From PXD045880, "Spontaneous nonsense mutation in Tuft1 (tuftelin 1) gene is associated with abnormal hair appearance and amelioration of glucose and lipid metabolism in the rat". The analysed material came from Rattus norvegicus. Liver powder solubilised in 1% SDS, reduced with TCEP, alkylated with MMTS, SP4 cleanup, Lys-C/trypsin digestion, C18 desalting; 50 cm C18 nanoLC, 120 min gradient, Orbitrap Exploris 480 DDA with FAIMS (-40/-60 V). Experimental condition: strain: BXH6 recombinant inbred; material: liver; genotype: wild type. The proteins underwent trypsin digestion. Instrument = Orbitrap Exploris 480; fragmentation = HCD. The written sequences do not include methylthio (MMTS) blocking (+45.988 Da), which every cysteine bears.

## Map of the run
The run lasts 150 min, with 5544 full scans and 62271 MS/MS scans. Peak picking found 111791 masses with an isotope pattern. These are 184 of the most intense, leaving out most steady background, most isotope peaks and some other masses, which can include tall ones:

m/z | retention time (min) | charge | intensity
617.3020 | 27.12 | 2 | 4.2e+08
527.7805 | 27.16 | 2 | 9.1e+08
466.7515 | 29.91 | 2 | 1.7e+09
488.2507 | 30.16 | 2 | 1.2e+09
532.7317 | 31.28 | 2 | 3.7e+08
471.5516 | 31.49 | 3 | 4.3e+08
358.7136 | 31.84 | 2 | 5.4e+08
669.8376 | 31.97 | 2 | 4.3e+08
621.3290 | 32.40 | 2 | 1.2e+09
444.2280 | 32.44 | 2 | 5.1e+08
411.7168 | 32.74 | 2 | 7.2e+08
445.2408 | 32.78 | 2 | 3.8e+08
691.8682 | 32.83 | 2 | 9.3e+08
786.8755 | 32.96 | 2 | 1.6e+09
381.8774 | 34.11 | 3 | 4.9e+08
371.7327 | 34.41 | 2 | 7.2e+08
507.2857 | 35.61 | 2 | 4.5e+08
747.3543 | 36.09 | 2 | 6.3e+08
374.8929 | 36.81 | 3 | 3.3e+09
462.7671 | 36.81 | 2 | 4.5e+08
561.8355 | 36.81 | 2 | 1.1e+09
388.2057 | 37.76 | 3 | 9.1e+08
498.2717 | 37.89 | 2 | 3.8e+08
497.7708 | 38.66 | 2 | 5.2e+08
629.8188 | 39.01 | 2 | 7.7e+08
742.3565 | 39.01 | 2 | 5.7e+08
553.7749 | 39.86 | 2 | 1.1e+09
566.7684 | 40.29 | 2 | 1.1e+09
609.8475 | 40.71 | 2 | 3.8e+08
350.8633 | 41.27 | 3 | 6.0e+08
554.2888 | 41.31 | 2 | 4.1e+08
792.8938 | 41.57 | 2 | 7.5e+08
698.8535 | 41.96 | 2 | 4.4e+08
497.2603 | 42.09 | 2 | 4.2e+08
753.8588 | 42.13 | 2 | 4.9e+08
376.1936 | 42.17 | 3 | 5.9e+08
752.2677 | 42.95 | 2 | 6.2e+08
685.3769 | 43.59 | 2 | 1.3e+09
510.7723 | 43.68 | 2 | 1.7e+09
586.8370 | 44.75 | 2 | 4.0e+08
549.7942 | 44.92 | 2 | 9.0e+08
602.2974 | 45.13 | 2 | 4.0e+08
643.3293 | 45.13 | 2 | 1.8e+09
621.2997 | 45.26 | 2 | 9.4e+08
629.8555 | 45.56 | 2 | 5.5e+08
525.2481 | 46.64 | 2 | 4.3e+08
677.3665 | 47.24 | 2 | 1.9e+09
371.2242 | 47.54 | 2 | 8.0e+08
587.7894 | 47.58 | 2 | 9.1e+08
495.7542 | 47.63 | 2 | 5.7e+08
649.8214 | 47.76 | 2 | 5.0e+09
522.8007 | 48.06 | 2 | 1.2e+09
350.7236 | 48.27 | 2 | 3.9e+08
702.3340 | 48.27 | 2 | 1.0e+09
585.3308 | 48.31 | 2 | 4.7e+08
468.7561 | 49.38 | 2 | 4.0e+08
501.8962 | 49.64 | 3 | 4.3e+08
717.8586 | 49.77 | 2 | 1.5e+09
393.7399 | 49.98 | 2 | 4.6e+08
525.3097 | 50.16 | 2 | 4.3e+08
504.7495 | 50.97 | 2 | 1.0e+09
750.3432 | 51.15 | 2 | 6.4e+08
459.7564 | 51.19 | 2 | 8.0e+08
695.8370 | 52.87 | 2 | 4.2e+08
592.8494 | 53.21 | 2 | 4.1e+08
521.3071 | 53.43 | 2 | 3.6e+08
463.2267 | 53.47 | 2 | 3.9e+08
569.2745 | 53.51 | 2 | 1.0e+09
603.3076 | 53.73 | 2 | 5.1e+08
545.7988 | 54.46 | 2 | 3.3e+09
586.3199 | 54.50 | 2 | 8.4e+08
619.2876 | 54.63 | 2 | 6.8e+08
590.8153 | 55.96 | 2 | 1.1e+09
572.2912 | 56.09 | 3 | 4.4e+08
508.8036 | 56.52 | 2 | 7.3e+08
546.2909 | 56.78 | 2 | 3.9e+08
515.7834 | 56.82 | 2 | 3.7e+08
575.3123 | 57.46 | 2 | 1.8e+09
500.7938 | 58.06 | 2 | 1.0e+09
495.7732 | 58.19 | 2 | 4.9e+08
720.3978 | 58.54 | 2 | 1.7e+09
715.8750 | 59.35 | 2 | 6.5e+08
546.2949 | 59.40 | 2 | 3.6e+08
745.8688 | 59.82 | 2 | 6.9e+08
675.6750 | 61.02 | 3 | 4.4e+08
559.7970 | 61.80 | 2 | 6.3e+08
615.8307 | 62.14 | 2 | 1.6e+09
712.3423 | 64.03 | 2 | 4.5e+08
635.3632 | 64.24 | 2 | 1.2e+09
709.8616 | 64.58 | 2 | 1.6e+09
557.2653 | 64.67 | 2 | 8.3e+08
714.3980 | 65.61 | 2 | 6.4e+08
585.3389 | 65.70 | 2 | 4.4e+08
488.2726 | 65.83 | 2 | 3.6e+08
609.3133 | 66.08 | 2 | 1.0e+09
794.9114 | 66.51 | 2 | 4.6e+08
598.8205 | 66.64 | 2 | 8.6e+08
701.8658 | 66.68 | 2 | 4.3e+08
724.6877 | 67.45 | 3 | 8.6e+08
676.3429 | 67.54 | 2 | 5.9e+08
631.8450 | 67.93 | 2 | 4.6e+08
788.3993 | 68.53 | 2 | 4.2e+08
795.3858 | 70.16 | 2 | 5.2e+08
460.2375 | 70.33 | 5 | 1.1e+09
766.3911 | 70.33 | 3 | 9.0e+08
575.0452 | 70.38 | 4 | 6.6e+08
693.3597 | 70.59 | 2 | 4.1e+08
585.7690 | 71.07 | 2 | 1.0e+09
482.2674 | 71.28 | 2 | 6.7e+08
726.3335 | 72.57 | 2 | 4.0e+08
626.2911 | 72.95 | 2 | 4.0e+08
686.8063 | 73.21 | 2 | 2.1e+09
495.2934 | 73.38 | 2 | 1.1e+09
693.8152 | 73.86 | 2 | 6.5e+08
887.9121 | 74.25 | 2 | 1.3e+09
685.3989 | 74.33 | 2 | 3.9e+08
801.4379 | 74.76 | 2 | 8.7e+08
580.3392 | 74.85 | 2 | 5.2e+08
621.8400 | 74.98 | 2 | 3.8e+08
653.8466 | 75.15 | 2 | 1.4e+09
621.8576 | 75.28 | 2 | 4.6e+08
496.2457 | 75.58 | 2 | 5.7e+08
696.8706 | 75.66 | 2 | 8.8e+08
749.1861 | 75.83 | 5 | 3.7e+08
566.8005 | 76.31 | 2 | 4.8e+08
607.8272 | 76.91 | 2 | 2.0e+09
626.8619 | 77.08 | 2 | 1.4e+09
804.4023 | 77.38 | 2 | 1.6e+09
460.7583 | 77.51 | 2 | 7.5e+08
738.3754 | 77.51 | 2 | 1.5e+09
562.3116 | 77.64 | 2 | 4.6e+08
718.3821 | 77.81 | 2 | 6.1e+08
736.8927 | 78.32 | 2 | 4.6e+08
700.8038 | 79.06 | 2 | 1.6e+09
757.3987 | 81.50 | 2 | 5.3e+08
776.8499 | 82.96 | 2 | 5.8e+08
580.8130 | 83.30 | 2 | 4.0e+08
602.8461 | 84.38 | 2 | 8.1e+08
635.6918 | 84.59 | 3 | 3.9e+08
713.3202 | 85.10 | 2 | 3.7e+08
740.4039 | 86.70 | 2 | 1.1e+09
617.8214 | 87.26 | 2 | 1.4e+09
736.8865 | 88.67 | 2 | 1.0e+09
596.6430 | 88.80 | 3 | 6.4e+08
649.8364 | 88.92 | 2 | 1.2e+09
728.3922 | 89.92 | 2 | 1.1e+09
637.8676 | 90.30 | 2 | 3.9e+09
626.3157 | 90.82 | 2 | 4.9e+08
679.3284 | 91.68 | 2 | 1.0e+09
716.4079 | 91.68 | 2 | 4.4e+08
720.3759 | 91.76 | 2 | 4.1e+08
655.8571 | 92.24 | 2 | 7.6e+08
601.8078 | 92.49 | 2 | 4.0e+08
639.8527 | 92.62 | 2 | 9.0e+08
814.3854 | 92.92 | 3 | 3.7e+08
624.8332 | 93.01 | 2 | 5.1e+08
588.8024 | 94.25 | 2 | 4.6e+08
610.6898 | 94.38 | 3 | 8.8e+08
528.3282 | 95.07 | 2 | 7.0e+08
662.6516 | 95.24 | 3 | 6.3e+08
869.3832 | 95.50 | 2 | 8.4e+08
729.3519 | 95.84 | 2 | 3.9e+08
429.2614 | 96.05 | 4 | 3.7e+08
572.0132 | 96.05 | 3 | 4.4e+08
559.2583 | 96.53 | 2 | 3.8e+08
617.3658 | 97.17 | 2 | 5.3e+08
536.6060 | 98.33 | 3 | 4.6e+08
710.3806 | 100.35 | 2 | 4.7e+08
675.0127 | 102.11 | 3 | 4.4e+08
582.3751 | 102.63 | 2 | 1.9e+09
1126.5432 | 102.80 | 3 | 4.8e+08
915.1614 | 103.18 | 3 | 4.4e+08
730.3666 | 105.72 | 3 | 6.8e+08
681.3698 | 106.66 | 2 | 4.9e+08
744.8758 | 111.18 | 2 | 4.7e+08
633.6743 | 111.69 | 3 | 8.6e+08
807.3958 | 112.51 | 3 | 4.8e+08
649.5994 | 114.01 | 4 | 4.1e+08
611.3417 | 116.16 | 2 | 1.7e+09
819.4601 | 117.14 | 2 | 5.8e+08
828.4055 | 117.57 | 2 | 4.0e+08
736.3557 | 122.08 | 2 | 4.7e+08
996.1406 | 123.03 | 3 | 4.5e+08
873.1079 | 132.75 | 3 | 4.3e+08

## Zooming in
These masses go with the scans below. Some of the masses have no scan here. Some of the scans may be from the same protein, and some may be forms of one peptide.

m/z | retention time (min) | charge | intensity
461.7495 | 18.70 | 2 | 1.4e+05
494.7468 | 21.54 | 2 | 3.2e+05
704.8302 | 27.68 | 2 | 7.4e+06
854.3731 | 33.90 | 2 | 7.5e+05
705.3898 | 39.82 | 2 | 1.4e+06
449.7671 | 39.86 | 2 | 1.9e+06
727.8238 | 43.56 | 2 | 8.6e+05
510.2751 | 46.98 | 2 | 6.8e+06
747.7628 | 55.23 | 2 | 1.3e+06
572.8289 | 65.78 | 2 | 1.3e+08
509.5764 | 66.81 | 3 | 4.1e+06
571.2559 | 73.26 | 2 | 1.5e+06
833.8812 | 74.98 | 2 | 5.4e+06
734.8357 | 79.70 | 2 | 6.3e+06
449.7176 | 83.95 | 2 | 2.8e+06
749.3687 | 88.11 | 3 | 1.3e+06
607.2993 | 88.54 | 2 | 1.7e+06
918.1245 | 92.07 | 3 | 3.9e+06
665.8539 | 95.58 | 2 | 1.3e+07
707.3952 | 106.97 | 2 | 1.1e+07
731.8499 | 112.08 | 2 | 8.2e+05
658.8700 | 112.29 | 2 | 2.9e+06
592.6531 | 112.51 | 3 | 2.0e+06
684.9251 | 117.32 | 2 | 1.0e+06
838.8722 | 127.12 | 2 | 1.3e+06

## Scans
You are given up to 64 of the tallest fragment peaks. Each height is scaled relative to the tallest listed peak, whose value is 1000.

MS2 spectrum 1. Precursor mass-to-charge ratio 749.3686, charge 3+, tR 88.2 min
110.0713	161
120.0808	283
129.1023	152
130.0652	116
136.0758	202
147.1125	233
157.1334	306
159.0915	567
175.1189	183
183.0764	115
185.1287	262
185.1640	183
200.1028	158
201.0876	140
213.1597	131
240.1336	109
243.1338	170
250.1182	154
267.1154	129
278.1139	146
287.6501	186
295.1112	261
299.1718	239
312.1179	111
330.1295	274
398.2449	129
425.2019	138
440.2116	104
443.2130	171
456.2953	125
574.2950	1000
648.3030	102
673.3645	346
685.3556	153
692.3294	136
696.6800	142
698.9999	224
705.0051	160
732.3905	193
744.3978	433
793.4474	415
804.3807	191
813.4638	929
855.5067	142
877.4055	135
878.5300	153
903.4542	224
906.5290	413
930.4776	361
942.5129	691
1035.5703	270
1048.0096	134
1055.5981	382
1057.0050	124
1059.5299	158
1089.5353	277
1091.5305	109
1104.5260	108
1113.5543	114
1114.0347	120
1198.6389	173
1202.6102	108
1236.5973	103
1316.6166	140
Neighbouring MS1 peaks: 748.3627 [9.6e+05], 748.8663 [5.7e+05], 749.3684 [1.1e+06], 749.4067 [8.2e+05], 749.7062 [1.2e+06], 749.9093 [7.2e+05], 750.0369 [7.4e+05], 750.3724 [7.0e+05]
Top hit: AQSFDVASAPAAAEWAVPQSSR [0.90]
From: Intersectin-1 (Itsn1, Q9WVE9)
Explained peaks: 120.0808 -> Imm-F, 159.0915 -> Imm-W, 175.1189 -> y1, 183.0764 -> b2-NH3, 200.1028 -> b2, 240.1336 -> APA internal, 287.6501 -> y5++, 440.2116 -> PAAAE internal, 574.2950 -> y5, 648.3030 -> b6, 673.3645 -> y6, 685.3556 -> y13++, 744.3978 -> y7, 877.4055 -> b9, 930.4776 -> y8, 1059.5299 -> y9, 1316.6166 -> b14

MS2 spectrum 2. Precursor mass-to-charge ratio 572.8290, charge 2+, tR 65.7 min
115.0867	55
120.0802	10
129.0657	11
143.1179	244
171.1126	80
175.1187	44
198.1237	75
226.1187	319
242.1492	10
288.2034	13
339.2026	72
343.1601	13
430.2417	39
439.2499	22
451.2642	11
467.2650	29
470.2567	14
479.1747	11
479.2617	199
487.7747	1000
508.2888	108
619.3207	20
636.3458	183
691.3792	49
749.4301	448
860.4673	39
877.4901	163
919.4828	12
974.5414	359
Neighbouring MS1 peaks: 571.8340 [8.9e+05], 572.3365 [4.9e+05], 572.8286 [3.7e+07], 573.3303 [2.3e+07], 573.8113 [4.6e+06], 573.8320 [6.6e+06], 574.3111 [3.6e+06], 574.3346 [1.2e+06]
Top hit: AVPQLQGYLR [0.99]
From: Large ribosomal subunit protein eL6 (Rpl6, P21533)
Explained peaks: 143.1179 -> a2, 171.1126 -> b2, 175.1187 -> y1, 198.1237 -> PQ-CO internal, 226.1187 -> PQ internal, 242.1492 -> QL internal, 288.2034 -> y2, 339.2026 -> PQL internal, 439.2499 -> y7++, 451.2642 -> y3, 479.2617 -> y8-NH3++, 487.7747 -> y8++, 508.2888 -> y4, 619.3207 -> y5-NH3, 636.3458 -> y5, 749.4301 -> y6, 860.4673 -> y7-NH3, 877.4901 -> y7, 974.5414 -> y8

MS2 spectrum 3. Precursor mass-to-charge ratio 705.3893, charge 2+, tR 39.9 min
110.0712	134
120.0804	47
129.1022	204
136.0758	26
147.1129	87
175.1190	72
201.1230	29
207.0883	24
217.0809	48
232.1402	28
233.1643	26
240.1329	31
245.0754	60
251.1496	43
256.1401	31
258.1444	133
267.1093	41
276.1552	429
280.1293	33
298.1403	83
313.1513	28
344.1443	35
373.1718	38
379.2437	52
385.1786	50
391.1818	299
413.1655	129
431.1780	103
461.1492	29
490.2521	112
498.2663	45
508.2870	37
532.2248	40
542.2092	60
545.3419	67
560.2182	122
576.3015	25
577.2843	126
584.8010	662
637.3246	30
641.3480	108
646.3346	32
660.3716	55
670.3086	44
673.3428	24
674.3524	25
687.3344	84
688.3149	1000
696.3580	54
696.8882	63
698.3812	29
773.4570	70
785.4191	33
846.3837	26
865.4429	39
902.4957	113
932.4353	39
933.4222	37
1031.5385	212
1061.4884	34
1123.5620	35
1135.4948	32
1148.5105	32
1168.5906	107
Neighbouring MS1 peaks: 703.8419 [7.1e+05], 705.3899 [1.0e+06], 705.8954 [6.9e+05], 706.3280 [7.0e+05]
Top hit: KIHEELDTVIGR [0.99]
From: Cytochrome P450 1A2 (Cyp1a2, P04799)
Explained peaks: 110.0712 -> Imm-H, 175.1190 -> y1, 232.1402 -> y2, 379.2437 -> b3, 508.2870 -> b4, 545.3419 -> y5, 584.8010 -> y10++, 637.3246 -> b5, 641.3480 -> y11++, 660.3716 -> y6, 696.8882 -> prec-NH3++, 773.4570 -> y7, 865.4429 -> b7, 902.4957 -> y8, 1031.5385 -> y9, 1168.5906 -> y10

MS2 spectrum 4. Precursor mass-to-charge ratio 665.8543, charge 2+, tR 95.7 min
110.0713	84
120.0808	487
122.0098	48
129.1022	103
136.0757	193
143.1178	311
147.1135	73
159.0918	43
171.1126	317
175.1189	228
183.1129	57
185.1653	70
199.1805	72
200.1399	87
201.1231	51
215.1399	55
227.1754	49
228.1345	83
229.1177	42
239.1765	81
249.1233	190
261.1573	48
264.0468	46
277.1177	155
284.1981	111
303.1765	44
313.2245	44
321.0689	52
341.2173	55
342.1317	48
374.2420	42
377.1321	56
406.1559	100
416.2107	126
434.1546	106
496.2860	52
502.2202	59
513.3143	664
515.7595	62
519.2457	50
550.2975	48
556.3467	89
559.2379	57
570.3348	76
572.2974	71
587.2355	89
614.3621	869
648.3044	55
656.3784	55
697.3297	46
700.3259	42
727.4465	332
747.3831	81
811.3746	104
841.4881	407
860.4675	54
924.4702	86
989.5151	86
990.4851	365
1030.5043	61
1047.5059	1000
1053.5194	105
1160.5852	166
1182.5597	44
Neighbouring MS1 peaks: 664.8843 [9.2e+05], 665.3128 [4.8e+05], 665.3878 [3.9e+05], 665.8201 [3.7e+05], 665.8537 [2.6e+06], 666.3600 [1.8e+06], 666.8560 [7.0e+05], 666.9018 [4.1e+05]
Top hit: GLLGCNITPLQR [0.99]
From: 26S proteasome non-ATPase regulatory subunit 9 (Psmd9, Q9WTV5)
Explained peaks: 143.1178 -> a2, 171.1126 -> b2, 175.1189 -> y1, 199.1805 -> LL-CO internal, 200.1399 -> NI-CO internal, 215.1399 -> IT internal, 227.1754 -> LL internal, 228.1345 -> NI internal, 264.0468 -> CN internal, 284.1981 -> b3, 303.1765 -> y2, 313.2245 -> a4, 321.0689 -> GCN internal, 341.2173 -> b4, 377.1321 -> CNI internal, 434.1546 -> LGCN internal, 496.2860 -> y4-NH3, 513.3143 -> y4, 587.2355 -> b6-NH3, 614.3621 -> y5, 727.4465 -> y6, 841.4881 -> y7, 990.4851 -> y8, 1047.5059 -> y9, 1160.5852 -> y10

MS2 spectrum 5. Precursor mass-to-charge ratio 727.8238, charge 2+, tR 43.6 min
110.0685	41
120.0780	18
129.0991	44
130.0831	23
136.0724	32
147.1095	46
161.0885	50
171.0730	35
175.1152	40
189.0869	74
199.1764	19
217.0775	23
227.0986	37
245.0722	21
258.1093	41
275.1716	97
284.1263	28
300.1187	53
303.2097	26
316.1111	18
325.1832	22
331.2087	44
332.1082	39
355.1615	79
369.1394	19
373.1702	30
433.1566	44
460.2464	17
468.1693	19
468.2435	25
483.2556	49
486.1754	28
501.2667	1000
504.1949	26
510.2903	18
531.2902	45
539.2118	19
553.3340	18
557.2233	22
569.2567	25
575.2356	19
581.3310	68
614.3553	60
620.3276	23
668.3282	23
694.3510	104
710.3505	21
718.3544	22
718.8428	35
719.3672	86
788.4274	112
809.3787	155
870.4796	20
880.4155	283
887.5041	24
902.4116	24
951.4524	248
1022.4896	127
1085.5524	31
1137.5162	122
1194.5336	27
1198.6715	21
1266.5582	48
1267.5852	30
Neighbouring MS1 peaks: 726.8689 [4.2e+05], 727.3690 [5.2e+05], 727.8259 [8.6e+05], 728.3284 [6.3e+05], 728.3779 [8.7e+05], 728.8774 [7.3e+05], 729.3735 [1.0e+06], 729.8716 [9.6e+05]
Top hit: TSEDAAADYAEGVR [0.99]
From: Dihydroorotate dehydrogenase (quinone), mitochondrial (Dhodh, Q63707)
Explained peaks: 189.0869 -> b2, 258.1093 -> DAA internal, 300.1187 -> b3-H2O, 316.1111 -> EDA internal, 331.2087 -> y3, 332.1082 -> SED internal, 433.1566 -> b4, 460.2464 -> y4, 504.1949 -> b5, 531.2902 -> y5, 557.2233 -> b6-H2O, 569.2567 -> y11++, 575.2356 -> b6, 694.3510 -> y6, 809.3787 -> y7, 880.4155 -> y8, 951.4524 -> y9, 1022.4896 -> y10, 1137.5162 -> y11, 1266.5582 -> y12

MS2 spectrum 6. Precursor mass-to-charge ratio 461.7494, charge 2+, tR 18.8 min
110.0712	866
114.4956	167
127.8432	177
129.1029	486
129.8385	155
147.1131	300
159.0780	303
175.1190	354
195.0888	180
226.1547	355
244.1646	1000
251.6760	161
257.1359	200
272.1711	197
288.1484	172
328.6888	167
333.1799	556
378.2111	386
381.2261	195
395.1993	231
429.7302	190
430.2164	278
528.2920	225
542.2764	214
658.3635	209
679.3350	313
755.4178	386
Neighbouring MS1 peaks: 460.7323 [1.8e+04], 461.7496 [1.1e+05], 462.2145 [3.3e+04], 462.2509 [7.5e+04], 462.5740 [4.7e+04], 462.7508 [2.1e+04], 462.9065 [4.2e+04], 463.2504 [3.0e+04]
Top hit: TGVHFHPK [0.99]
From: Nipped-B protein (Nipbl, A0A0G2K0J4)
Explained peaks: 110.0712 -> Imm-H, 129.1029 -> y1-H2O, 147.1131 -> y1, 159.0780 -> b2, 226.1547 -> y2-H2O, 244.1646 -> y2, 333.1799 -> y5++, 381.2261 -> y3, 395.1993 -> b4, 528.2920 -> y4, 542.2764 -> b5, 679.3350 -> b6

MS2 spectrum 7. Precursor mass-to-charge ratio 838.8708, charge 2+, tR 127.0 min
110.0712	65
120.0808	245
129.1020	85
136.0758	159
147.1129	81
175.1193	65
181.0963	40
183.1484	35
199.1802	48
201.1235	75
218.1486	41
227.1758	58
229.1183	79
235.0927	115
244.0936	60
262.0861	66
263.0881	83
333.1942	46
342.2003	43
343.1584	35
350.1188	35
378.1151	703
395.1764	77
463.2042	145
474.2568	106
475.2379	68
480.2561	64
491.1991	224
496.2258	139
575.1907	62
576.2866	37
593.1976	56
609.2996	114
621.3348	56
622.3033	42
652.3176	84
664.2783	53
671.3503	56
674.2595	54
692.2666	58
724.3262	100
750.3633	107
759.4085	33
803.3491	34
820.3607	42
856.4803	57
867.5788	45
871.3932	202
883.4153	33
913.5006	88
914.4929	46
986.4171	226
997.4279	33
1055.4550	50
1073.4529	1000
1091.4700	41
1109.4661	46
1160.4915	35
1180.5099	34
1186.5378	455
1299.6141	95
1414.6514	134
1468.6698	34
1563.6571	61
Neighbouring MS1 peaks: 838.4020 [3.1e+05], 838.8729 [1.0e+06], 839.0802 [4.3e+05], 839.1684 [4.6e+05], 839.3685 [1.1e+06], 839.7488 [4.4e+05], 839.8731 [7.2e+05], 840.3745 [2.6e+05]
Top hit: ICDLLSDFDEFSAR [0.99]
From: Adenylosuccinate synthetase isozyme 1 (Adss1, M0R629)
Explained peaks: 120.0808 -> Imm-F, 175.1193 -> y1, 199.1802 -> LL-CO internal, 201.1235 -> LS internal, 227.1758 -> LL internal, 229.1183 -> DL internal, 235.0927 -> a2, 263.0881 -> b2, 342.2003 -> DLL internal, 350.1188 -> a3, 378.1151 -> b3, 463.2042 -> a4, 480.2561 -> y4, 491.1991 -> b4, 609.2996 -> y5, 724.3262 -> y6, 871.3932 -> y7, 986.4171 -> y8, 1073.4529 -> y9, 1186.5378 -> y10, 1299.6141 -> y11, 1414.6514 -> y12, 1563.6571 -> y13

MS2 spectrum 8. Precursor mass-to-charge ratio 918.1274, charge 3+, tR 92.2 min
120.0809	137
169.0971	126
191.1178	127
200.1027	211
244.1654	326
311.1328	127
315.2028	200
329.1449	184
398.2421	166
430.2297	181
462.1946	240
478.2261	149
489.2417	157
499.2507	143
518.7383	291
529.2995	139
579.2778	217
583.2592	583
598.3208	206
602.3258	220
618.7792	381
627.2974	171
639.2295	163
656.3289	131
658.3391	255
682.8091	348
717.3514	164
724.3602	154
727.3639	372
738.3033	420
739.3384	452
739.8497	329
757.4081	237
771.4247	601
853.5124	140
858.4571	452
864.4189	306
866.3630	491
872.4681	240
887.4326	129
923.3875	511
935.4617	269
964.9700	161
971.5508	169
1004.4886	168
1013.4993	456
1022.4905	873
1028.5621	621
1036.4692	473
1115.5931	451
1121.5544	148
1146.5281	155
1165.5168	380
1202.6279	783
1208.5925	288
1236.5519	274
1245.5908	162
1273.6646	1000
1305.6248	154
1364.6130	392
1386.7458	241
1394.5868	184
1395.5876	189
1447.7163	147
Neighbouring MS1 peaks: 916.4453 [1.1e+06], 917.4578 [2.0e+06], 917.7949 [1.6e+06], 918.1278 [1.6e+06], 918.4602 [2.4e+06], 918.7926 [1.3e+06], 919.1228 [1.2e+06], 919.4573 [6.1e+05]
Top hit: ALAAAAEEPPPADTPAASVSAFDLGEQR [0.90]
From: Centromere protein V (Cenpv, D4A9A3)
Explained peaks: 120.0809 -> Imm-F, 398.2421 -> b5, 478.2261 -> PPPAD internal, 489.2417 -> y4, 579.2778 -> PPPADT internal, 598.3208 -> b7, 602.3258 -> y5, 717.3514 -> y6, 724.3602 -> y14++, 727.3639 -> b8, 864.4189 -> y7, 935.4617 -> y8, 964.9700 -> y19++, 1004.4886 -> y9-H2O, 1013.4993 -> y20++, 1022.4905 -> y9, 1121.5544 -> y10, 1208.5925 -> y11, 1305.6248 -> b14, 1447.7163 -> y14

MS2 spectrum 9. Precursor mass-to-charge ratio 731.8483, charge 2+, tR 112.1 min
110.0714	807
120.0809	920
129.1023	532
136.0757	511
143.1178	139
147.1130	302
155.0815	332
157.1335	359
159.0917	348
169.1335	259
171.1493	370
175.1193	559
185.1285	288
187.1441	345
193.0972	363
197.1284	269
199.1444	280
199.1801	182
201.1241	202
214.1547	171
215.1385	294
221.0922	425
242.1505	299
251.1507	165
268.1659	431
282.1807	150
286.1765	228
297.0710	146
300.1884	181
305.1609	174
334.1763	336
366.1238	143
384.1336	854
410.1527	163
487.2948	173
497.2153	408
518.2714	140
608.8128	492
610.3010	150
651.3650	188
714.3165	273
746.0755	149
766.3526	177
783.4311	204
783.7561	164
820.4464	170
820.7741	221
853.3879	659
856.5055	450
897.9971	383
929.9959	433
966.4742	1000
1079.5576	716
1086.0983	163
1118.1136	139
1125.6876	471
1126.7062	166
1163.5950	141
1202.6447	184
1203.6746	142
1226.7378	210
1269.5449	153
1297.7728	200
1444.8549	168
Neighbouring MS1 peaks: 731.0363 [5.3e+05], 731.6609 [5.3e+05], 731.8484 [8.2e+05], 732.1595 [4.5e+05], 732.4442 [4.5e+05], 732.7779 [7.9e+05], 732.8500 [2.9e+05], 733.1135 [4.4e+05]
Top hit: DMHLLSCLESLR [0.99]
From: Protein diaphanous homolog 1 (Diaph1, F1M775)
Explained peaks: 110.0714 -> Imm-H, 175.1193 -> y1, 366.1238 -> b3-H2O, 384.1336 -> b3, 497.2153 -> b4, 608.8128 -> y10++, 610.3010 -> b5, 766.3526 -> y6, 853.3879 -> y7, 966.4742 -> y8, 1079.5576 -> y9

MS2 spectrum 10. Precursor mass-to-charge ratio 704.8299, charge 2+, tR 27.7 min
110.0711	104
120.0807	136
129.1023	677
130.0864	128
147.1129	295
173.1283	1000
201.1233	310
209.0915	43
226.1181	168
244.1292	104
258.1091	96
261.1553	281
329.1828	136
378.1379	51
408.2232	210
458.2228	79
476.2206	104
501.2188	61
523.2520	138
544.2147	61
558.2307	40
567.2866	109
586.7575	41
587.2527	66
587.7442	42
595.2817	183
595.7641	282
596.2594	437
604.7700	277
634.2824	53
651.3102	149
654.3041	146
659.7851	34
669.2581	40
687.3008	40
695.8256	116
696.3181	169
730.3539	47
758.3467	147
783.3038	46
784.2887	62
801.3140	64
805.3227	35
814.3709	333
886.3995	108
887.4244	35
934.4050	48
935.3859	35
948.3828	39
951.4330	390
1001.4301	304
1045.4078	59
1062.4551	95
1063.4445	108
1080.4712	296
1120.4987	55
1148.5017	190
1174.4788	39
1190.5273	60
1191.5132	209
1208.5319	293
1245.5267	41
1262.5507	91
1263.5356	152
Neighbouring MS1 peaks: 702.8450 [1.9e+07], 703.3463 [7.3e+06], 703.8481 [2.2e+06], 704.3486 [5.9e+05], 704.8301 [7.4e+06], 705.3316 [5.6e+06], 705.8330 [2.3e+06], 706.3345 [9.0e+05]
Top hit: TVQEHYQDFNK [0.99]
From: Cytochrome P450 1A2 (Cyp1a2, P04799)
Explained peaks: 110.0711 -> Imm-H, 120.0807 -> Imm-F, 129.1023 -> y1-H2O, 130.0864 -> y1-NH3, 147.1129 -> y1, 173.1283 -> a2, 201.1233 -> b2, 244.1292 -> y2-NH3, 258.1091 -> QE internal, 261.1553 -> y2, 329.1828 -> b3, 408.2232 -> y3, 458.2228 -> b4, 476.2206 -> y7++, 501.2188 -> b8++, 523.2520 -> y4, 544.2147 -> HYQD internal, 558.2307 -> QEHY internal, 567.2866 -> a5, 595.2817 -> b5, 595.7641 -> y9-H2O++, 596.2594 -> y9-NH3++, 604.7700 -> y9++, 634.2824 -> y5-NH3, 651.3102 -> y5, 654.3041 -> y10++, 695.8256 -> prec-H2O++, 696.3181 -> prec-NH3++, 730.3539 -> a6, 758.3467 -> b6, 814.3709 -> y6, 886.3995 -> b7, 934.4050 -> y7-NH3, 951.4330 -> y7, 1001.4301 -> b8, 1062.4551 -> y8-H2O, 1063.4445 -> y8-NH3, 1080.4712 -> y8, 1120.4987 -> a9, 1148.5017 -> b9, 1190.5273 -> y9-H2O, 1191.5132 -> y9-NH3, 1208.5319 -> y9, 1245.5267 -> b10-NH3, 1262.5507 -> b10

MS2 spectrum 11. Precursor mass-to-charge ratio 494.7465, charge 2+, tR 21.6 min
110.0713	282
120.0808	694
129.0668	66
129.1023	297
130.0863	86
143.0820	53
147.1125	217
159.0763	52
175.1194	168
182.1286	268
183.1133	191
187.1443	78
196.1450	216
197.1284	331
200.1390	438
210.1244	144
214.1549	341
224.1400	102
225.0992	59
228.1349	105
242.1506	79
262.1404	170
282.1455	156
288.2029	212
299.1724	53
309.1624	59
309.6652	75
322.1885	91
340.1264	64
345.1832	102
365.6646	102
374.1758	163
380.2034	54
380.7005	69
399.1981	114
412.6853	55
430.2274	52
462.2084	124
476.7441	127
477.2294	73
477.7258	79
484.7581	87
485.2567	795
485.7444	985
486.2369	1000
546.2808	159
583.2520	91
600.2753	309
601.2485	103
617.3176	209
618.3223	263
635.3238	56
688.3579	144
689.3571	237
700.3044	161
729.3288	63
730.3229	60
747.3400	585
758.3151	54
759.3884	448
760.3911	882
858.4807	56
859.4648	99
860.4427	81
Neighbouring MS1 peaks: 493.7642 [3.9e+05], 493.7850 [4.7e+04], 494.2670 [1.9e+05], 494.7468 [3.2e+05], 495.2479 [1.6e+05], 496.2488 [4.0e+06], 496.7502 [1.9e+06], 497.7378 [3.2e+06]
Top hit: QLFNSHDK [0.99]
From: Intersectin-1 (Itsn1, Q9WVE9)
Explained peaks: 110.0713 -> Imm-H, 120.0808 -> Imm-F, 129.1023 -> y1-H2O, 130.0863 -> y1-NH3, 147.1125 -> y1, 214.1549 -> a2, 224.1400 -> b2-H2O, 225.0992 -> SH internal, 242.1506 -> b2, 262.1404 -> y2, 340.1264 -> SHD internal, 365.6646 -> y6-NH3++, 374.1758 -> y6++, 399.1981 -> y3, 412.6853 -> b7-H2O++, 485.2567 -> b4-H2O, 485.7444 -> prec-H2O++, 486.2369 -> y4, 583.2520 -> y5-NH3, 600.2753 -> y5, 729.3288 -> y6-H2O, 730.3229 -> y6-NH3, 747.3400 -> y6, 860.4427 -> y7

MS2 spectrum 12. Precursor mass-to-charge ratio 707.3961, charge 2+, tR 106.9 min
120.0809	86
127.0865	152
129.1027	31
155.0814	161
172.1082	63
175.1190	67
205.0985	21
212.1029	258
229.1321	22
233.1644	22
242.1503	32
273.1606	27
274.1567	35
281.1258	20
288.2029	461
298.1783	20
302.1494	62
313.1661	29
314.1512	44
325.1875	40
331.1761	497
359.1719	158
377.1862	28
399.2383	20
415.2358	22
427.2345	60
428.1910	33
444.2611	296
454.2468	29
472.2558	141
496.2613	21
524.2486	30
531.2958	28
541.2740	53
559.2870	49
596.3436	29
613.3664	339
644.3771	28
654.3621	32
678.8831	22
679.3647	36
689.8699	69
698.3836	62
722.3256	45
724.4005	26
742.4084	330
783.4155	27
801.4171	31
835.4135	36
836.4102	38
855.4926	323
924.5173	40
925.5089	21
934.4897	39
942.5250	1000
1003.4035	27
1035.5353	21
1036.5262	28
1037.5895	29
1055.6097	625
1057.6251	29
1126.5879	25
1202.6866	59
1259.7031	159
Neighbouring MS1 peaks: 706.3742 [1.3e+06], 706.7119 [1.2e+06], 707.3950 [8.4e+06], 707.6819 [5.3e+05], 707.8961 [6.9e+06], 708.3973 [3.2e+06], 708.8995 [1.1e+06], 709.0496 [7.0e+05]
Top hit: GPGFLSIEPLDLR [0.99]
From: Complement C4 (C4, P08649)
Explained peaks: 120.0809 -> Imm-F, 127.0865 -> a2, 155.0814 -> b2, 175.1190 -> y1, 205.0985 -> GF internal, 212.1029 -> b3, 288.2029 -> y2, 302.1494 -> PGF internal, 331.1761 -> a4, 359.1719 -> b4, 415.2358 -> PGFL internal, 444.2611 -> a5, 454.2468 -> b5-H2O, 472.2558 -> b5, 531.2958 -> a6, 541.2740 -> b6-H2O, 559.2870 -> b6, 596.3436 -> y5-NH3, 613.3664 -> y5, 654.3621 -> b7-H2O, 678.8831 -> y12++, 698.3836 -> prec-H2O++, 724.4005 -> y6-H2O, 742.4084 -> y6, 801.4171 -> b8, 855.4926 -> y7, 924.5173 -> y8-H2O, 942.5250 -> y8, 1037.5895 -> y9-H2O, 1055.6097 -> y9, 1126.5879 -> b11, 1202.6866 -> y10, 1259.7031 -> y11

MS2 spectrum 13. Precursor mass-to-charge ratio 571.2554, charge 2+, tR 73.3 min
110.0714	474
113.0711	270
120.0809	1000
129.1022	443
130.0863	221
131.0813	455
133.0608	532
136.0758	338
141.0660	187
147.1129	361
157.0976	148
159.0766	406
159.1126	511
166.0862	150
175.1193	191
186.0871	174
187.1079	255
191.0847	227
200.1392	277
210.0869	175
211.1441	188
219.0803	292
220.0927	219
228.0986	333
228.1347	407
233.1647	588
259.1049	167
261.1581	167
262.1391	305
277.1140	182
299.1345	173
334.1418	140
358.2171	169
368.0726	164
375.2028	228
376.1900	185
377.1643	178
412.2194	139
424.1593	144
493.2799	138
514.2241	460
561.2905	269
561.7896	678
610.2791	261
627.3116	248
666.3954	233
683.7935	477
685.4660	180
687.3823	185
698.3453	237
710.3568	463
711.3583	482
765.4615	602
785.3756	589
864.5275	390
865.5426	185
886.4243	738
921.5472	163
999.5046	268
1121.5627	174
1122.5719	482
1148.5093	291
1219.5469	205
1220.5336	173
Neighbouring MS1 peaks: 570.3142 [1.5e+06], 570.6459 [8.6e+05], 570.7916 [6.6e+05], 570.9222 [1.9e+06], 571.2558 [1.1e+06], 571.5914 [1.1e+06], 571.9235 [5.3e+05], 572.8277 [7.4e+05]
Top hit: GQLLCPTCSK [0.60]
From: LIM and cysteine-rich domains protein 1 (Lmcd1, Q6AYF2), if the peptide is right
Explained peaks: 129.1022 -> y1-H2O, 130.0863 -> y1-NH3, 147.1129 -> y1, 186.0871 -> b2

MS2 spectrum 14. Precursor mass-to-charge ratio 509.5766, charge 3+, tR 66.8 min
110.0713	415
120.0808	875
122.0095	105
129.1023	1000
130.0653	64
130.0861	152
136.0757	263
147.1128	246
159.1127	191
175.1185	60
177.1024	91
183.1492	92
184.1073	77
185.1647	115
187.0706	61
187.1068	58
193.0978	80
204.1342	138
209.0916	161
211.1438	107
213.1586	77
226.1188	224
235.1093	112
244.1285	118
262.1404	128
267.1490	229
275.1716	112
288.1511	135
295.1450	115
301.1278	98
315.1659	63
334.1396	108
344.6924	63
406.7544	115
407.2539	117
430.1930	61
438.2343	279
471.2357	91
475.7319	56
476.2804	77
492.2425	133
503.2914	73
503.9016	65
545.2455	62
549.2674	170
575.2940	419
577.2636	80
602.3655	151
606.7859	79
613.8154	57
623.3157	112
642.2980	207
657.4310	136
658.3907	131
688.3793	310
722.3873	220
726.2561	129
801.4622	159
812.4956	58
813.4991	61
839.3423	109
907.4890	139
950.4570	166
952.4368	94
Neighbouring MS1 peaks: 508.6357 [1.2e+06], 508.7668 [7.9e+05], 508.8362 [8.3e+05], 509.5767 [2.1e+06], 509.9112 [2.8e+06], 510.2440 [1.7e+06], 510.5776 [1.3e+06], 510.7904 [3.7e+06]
Top hit: DKADFCIIHYAGK [0.99]
From: Myosin-9 (Myh9, Q62812) (or a close relative)
Explained peaks: 110.0713 -> Imm-H, 120.0808 -> Imm-F, 129.1023 -> y1-H2O, 130.0861 -> y1-NH3, 136.0757 -> Imm-Y, 147.1128 -> y1, 187.0706 -> AD internal, 187.1068 -> y2-NH3, 204.1342 -> y2, 226.1188 -> b2-H2O, 235.1093 -> YA internal, 244.1285 -> b2, 275.1716 -> y3, 288.1511 -> y5++, 301.1278 -> HY internal, 315.1659 -> b3, 334.1396 -> ADF internal, 344.6924 -> y6++, 430.1930 -> b4, 438.2343 -> y4, 471.2357 -> y12+++, 475.7319 -> y8++, 503.9016 -> prec-NH3+++, 545.2455 -> b9++, 549.2674 -> y9++, 575.2940 -> y5, 577.2636 -> b5, 606.7859 -> y10++, 642.2980 -> y11++, 688.3793 -> y6, 726.2561 -> b6, 801.4622 -> y7, 839.3423 -> b7, 950.4570 -> y8

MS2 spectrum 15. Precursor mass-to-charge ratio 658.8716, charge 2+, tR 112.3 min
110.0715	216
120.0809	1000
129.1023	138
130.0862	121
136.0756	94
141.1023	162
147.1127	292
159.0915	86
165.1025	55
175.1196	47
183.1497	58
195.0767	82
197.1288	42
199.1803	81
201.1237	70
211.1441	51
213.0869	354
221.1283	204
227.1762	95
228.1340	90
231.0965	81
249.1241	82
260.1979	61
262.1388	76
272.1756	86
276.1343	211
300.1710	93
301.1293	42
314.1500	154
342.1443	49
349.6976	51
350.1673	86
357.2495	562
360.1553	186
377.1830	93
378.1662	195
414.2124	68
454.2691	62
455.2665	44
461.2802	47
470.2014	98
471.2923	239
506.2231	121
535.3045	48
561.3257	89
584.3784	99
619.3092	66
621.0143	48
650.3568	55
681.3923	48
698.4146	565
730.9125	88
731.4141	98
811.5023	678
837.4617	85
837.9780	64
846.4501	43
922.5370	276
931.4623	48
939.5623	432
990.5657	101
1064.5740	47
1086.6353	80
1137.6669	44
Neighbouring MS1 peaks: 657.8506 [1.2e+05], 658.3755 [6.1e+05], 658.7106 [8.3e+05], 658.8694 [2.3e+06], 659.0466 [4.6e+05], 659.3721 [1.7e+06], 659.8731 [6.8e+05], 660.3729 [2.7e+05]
Top hit: (+42.01)-STFQINLNPLK [0.90]
From: Synaptophysin-like protein, isoform CRA_b (Sypl, A6HB72)
Explained peaks: 120.0809 -> Imm-F, 129.1023 -> y1-H2O, 130.0862 -> y1-NH3, 147.1127 -> y1, 183.1497 -> PL-CO internal, 211.1441 -> PL internal, 213.0869 -> b2-H2O, 221.1283 -> TF-CO internal, 228.1340 -> IN internal, 231.0965 -> b2, 249.1241 -> TF internal, 260.1979 -> y2, 276.1343 -> FQ internal, 350.1673 -> a3, 357.2495 -> y3, 360.1553 -> b3-H2O, 377.1830 -> TFQ internal, 378.1662 -> b3, 454.2691 -> y4-NH3, 471.2923 -> y4, 506.2231 -> b4, 535.3045 -> y9-NH3++, 584.3784 -> y5, 619.3092 -> b5, 650.3568 -> prec-NH3++, 681.3923 -> y6-NH3, 698.4146 -> y6, 811.5023 -> y7, 922.5370 -> y8-NH3, 939.5623 -> y8, 1086.6353 -> y9

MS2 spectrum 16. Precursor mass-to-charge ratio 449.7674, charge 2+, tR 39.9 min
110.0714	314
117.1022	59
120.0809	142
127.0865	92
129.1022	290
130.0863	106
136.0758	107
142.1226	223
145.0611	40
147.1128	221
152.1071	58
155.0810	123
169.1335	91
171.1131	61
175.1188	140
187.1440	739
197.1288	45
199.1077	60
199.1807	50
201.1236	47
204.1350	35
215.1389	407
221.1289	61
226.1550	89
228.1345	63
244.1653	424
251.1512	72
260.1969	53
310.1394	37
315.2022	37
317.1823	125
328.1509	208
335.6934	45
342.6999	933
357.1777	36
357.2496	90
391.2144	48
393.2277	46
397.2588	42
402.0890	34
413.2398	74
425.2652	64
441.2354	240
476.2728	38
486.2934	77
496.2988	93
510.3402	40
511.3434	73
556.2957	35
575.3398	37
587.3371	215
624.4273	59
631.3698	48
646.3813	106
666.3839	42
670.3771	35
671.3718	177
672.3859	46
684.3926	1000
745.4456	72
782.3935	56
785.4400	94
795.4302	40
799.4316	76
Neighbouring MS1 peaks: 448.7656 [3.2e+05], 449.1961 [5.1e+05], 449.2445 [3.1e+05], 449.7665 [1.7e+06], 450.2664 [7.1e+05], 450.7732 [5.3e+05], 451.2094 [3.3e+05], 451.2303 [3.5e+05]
Top hit: ITPTELPK [0.99]
From: Intersectin-1 (Itsn1, Q9WVE9)
Explained peaks: 129.1022 -> y1-H2O, 130.0863 -> y1-NH3, 147.1128 -> y1, 171.1131 -> TP-CO internal, 187.1440 -> a2, 197.1288 -> b2-H2O, 199.1077 -> TP internal, 215.1389 -> b2, 226.1550 -> y2-H2O, 244.1653 -> y2, 310.1394 -> PTE-H2O internal, 328.1509 -> PTE internal, 342.6999 -> y6++, 357.2496 -> y3, 393.2277 -> y7++, 413.2398 -> b4, 441.2354 -> PTEL internal, 486.2934 -> y4, 587.3371 -> y5, 666.3839 -> y6-H2O, 684.3926 -> y6, 785.4400 -> y7

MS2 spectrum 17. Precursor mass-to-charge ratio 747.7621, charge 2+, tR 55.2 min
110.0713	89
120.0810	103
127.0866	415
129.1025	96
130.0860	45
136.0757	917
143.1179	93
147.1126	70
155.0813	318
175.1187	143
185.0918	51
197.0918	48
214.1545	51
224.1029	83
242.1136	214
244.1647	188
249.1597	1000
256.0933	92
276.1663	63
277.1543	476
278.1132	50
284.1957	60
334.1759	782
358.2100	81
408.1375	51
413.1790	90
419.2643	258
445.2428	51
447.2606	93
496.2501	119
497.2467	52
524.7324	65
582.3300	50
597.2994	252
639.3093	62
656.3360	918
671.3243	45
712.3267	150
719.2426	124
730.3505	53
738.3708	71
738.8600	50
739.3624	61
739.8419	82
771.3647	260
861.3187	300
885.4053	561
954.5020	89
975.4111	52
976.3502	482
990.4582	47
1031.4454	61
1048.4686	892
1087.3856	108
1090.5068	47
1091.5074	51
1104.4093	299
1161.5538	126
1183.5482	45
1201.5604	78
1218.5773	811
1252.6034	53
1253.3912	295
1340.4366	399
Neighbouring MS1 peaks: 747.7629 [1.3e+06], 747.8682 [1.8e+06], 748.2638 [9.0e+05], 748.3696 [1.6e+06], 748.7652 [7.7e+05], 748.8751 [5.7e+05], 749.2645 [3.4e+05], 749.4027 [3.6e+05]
Top hit: GPSCQDCDTGYTR [0.99]
From: Heparan sulfate proteoglycan 2 (Hspg2, F1LTJ5)
Explained peaks: 127.0866 -> a2, 136.0757 -> Imm-Y, 155.0813 -> b2, 175.1187 -> y1, 224.1029 -> b3-H2O, 242.1136 -> b3, 276.1663 -> y2, 496.2501 -> y4, 597.2994 -> y5, 712.3267 -> y6, 719.2426 -> y12++, 861.3187 -> y7, 976.3502 -> y8, 1087.3856 -> y9-NH3, 1104.4093 -> y9, 1253.3912 -> y10, 1340.4366 -> y11
Apparently also in the isolation window: YLGLYNDPNSNPK, charge 2, m/z 747.87; its peaks: 147.1126 -> y1, 244.1647 -> y2, 277.1543 -> b2, 334.1759 -> b3, 358.2100 -> y3, 445.2428 -> y4, 447.2606 -> b4, 656.3360 -> y6, 771.3647 -> y7, 885.4053 -> y8, 1048.4686 -> y9, 1161.5538 -> y10, 1218.5773 -> y11

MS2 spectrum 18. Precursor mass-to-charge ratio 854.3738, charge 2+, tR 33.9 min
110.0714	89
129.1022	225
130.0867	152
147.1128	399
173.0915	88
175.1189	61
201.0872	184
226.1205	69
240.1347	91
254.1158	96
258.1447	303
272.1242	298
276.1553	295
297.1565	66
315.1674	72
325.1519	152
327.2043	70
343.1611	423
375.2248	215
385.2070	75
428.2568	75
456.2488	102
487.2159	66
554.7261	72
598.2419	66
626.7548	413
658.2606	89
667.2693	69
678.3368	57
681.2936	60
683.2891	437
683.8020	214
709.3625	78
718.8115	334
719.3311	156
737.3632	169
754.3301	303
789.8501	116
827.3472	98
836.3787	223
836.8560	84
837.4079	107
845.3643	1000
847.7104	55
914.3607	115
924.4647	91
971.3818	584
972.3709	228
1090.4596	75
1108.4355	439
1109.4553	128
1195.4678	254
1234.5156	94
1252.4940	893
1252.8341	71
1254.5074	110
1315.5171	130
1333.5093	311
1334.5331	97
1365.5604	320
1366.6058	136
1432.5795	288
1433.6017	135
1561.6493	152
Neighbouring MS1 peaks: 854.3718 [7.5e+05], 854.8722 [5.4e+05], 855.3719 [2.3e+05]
Top hit: EAAALGSHGSCSSEVEK [0.99]
From: V-type proton ATPase subunit G (Atp6v1g1, B2GUV5)
Explained peaks: 110.0714 -> Imm-H, 129.1022 -> y1-H2O, 130.0867 -> y1-NH3, 147.1128 -> y1, 173.0915 -> a2, 201.0872 -> b2, 254.1158 -> b3-H2O, 258.1447 -> y2-H2O, 272.1242 -> b3, 276.1553 -> y2, 315.1674 -> a4, 325.1519 -> b4-H2O, 327.2043 -> AAAL internal, 343.1611 -> b4, 375.2248 -> y3, 456.2488 -> b5, 554.7261 -> y10++, 598.2419 -> y11++, 626.7548 -> y12++, 658.2606 -> b14-H2O++, 667.2693 -> b14++, 678.3368 -> y6, 683.2891 -> y13++, 709.3625 -> a8, 718.8115 -> y14++, 737.3632 -> b8, 754.3301 -> y15++, 789.8501 -> y16++, 845.3643 -> prec-H2O++, 914.3607 -> y8, 971.3818 -> y9, 1108.4355 -> y10, 1195.4678 -> y11, 1252.4940 -> y12, 1315.5171 -> b14-H2O, 1333.5093 -> b14, 1365.5604 -> y13, 1432.5795 -> b15, 1561.6493 -> b16

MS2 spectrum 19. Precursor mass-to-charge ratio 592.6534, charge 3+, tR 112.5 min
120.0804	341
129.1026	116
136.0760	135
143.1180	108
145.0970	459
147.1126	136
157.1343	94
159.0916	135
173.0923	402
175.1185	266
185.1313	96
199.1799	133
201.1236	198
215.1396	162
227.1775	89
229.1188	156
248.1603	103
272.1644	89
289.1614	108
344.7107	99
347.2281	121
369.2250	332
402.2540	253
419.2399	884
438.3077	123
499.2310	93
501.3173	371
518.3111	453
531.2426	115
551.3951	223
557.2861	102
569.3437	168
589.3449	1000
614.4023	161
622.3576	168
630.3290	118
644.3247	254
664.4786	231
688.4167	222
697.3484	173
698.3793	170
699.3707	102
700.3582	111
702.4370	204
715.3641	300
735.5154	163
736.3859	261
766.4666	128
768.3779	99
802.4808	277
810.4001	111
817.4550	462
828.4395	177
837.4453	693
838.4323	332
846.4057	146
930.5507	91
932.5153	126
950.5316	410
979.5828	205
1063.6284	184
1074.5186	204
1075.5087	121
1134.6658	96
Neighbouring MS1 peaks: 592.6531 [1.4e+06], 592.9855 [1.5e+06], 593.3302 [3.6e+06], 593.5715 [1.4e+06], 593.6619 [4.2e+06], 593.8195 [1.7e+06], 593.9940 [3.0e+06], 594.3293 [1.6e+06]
Top hit: WTQTLSELDLAVPFR [0.99]
From: Nuclear migration protein nudC (Nudc, Q63525)
Explained peaks: 120.0804 -> Imm-F, 159.0916 -> Imm-W, 175.1185 -> y1, 419.2399 -> y3, 499.2310 -> b4-H2O, 518.3111 -> y4, 589.3449 -> y5, 630.3290 -> b5, 702.4370 -> y6, 736.3859 -> y13-NH3++, 817.4550 -> y7, 846.4057 -> b7, 930.5507 -> y8, 1074.5186 -> b9

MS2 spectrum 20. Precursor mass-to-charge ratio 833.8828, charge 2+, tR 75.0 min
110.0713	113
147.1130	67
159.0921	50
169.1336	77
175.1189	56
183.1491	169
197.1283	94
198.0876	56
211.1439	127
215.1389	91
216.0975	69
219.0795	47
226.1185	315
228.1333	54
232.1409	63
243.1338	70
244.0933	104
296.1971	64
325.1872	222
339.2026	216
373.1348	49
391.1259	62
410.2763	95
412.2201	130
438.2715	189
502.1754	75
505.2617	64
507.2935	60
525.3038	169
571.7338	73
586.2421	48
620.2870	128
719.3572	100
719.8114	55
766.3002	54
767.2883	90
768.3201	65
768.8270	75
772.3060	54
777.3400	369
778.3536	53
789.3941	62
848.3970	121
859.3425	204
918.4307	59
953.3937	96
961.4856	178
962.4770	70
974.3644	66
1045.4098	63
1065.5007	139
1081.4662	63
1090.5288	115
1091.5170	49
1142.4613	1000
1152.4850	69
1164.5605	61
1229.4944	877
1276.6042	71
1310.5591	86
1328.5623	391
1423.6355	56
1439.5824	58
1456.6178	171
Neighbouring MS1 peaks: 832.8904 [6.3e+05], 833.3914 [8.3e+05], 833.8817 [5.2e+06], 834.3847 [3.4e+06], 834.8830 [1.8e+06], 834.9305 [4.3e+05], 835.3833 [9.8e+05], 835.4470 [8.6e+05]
Top hit: LPQVSPADSGEYVCR [0.99]
From: Heparan sulfate proteoglycan 2 (Hspg2, F1LTJ5)
Explained peaks: 175.1189 -> y1, 183.1491 -> a2, 211.1439 -> b2, 226.1185 -> PQ internal, 228.1333 -> QV internal, 325.1872 -> PQV internal, 339.2026 -> b3, 410.2763 -> a4, 412.2201 -> PQVS internal, 438.2715 -> b4, 507.2935 -> b5-H2O, 525.3038 -> b5, 571.7338 -> y10++, 586.2421 -> y4, 719.8114 -> y13-H2O++, 768.8270 -> y14-NH3++, 772.3060 -> y6, 777.3400 -> y14++, 859.3425 -> y7, 974.3644 -> y8, 1045.4098 -> y9, 1142.4613 -> y10, 1229.4944 -> y11, 1310.5591 -> y12-H2O, 1328.5623 -> y12, 1439.5824 -> y13-NH3, 1456.6178 -> y13

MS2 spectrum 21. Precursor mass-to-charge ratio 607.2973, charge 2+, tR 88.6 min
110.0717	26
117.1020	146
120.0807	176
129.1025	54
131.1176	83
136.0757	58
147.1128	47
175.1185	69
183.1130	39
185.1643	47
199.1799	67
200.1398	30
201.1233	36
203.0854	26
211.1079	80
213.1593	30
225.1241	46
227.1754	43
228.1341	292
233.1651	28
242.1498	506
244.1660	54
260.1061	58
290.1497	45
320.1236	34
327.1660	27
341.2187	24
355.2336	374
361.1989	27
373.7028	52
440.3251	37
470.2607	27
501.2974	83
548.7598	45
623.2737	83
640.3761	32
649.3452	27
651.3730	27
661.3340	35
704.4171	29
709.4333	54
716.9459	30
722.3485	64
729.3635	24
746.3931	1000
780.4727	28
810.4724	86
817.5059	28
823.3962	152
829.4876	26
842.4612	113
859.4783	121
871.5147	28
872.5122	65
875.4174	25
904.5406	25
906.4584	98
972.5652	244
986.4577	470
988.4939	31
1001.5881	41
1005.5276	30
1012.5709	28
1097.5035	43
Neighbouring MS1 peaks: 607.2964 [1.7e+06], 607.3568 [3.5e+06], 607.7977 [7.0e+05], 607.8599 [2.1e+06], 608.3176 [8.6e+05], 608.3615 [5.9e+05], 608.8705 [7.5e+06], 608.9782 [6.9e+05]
Top hit: VQYTVCIWR [0.99]
From: Complement C4 (C4, P08649)
Explained peaks: 136.0757 -> Imm-Y, 175.1185 -> y1, 200.1398 -> a2, 211.1079 -> b2-NH3, 228.1341 -> b2, 361.1989 -> y2, 548.7598 -> y8-H2O++, 623.2737 -> y4, 722.3485 -> y5, 823.3962 -> y6, 986.4577 -> y7, 1097.5035 -> y8-NH3

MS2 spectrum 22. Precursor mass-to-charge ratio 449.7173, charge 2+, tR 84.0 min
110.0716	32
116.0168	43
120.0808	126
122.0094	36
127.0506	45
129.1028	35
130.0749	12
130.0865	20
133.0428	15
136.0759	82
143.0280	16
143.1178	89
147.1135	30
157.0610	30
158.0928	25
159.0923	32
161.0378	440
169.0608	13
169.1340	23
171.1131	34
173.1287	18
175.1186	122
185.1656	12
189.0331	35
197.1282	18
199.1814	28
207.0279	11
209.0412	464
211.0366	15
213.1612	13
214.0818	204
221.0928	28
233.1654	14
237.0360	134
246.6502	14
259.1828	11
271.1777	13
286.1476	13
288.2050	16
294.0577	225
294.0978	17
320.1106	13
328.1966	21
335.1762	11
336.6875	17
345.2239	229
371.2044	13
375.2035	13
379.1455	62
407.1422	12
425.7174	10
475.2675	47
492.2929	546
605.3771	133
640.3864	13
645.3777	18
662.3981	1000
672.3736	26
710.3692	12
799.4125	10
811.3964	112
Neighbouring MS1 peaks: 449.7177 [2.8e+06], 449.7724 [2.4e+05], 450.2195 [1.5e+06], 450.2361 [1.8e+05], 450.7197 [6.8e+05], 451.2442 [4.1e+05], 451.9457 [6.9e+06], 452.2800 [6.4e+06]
Top hit: SCGLFGLR [0.99]
From: Complement C4 (C4, P08649)
Explained peaks: 120.0808 -> Imm-F, 143.1178 -> GL-CO internal, 158.0928 -> y1-NH3, 171.1131 -> GL internal, 175.1186 -> y1, 207.0279 -> CG internal, 209.0412 -> a2, 237.0360 -> b2, 246.6502 -> y4++, 271.1777 -> y2-NH3, 288.2050 -> y2, 294.0577 -> b3, 320.1106 -> CGL internal, 328.1966 -> y3-NH3, 345.2239 -> y3, 375.2035 -> GLFG internal, 379.1455 -> a4, 407.1422 -> b4, 475.2675 -> y4-NH3, 492.2929 -> y4, 605.3771 -> y5, 645.3777 -> y6-NH3, 662.3981 -> y6, 811.3964 -> y7

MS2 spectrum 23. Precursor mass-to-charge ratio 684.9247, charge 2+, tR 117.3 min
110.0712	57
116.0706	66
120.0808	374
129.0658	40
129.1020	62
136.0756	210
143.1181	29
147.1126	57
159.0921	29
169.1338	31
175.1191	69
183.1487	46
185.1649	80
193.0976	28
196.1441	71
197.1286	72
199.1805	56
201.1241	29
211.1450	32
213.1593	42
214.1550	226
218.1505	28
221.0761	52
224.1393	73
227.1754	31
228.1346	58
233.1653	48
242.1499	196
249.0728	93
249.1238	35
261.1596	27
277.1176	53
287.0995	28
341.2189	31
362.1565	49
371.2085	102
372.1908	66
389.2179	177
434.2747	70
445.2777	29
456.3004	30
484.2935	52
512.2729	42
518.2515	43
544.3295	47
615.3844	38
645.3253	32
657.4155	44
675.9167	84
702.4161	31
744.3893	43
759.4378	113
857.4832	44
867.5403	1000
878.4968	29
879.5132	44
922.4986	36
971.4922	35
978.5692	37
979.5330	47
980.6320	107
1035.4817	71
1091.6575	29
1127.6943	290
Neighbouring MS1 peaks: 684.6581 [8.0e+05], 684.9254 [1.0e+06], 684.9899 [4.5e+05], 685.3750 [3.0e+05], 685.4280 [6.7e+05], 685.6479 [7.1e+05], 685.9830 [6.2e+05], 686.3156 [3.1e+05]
Top hit: QIFIPILQGLAR [0.99]
From: Ubiquitin conjugation factor E4 (Ube4b, A0A8I6GAW9)
Explained peaks: 120.0808 -> Imm-F, 175.1191 -> y1, 183.1487 -> IP-CO internal, 199.1805 -> IL-CO internal, 211.1450 -> IP internal, 214.1550 -> a2, 224.1393 -> b2-H2O, 227.1754 -> IL internal, 233.1653 -> IF-CO internal, 242.1499 -> b2, 261.1596 -> IF internal, 371.2085 -> b3-H2O, 372.1908 -> b3-NH3, 389.2179 -> b3, 434.2747 -> y8++, 484.2935 -> b4-H2O, 675.9167 -> prec-H2O++, 867.5403 -> y8, 980.6320 -> y9, 1127.6943 -> y10

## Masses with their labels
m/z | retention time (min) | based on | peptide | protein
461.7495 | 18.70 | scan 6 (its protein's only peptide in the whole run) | TGVHFHPK | Nipbl (rests on one peptide)
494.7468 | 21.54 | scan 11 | QLFNSHDK | Itsn1
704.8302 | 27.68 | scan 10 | TVQEHYQDFNK | Cyp1a2
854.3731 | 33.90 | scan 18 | EAAALGSHGSCSSEVEK | Atp6v1g1
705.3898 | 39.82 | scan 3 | KIHEELDTVIGR | Cyp1a2
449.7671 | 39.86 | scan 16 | ITPTELPK | Itsn1
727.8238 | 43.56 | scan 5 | TSEDAAADYAEGVR | Dhodh
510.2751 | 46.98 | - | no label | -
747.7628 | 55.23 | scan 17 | GPSCQDCDTGYTR | Hspg2
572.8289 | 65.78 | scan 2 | AVPQLQGYLR | Rpl6
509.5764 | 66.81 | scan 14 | DKADFCIIHYAGK | Myh9 (or a close relative)
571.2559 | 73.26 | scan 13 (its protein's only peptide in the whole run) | GQLLCPTCSK (uncertain) | Lmcd1, if the peptide is right (rests on one peptide)
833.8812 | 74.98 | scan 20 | LPQVSPADSGEYVCR | Hspg2
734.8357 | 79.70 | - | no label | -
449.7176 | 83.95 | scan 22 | SCGLFGLR | C4
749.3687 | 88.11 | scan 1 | AQSFDVASAPAAAEWAVPQSSR | Itsn1
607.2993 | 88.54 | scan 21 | VQYTVCIWR | C4
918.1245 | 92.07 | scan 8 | ALAAAAEEPPPADTPAASVSAFDLGEQR | Cenpv
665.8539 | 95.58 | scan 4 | GLLGCNITPLQR | Psmd9
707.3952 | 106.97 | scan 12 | GPGFLSIEPLDLR | C4
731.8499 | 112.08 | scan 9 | DMHLLSCLESLR | Diaph1
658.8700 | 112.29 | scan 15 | (+42.01)-STFQINLNPLK | Sypl
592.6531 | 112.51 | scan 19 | WTQTLSELDLAVPFR | Nudc
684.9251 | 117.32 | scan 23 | QIFIPILQGLAR | Ube4b
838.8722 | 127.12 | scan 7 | ICDLLSDFDEFSAR | Adss1

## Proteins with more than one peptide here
- Scans 1, 11 and 16: 3 peptides of Intersectin-1 (Itsn1, Q9WVE9). These scans cover residues 201-222, 227-234 and 1135-1142 of its 1713 residues.
- Scans 3 and 10: 2 peptides of Cytochrome P450 1A2 (Cyp1a2, P04799). These scans cover residues 266-276 and 340-351 of its 513 residues.
- Scans 12, 21 and 22: 3 peptides of Complement C4 (C4, P08649). These scans cover residues 94-101, 466-478 and 1459-1467 of its 1737 residues.
- Scans 17 and 20: 2 peptides of Heparan sulfate proteoglycan 2 (Hspg2, F1LTJ5). These scans cover residues 1150-1162 and 2119-2133 of its 4408 residues.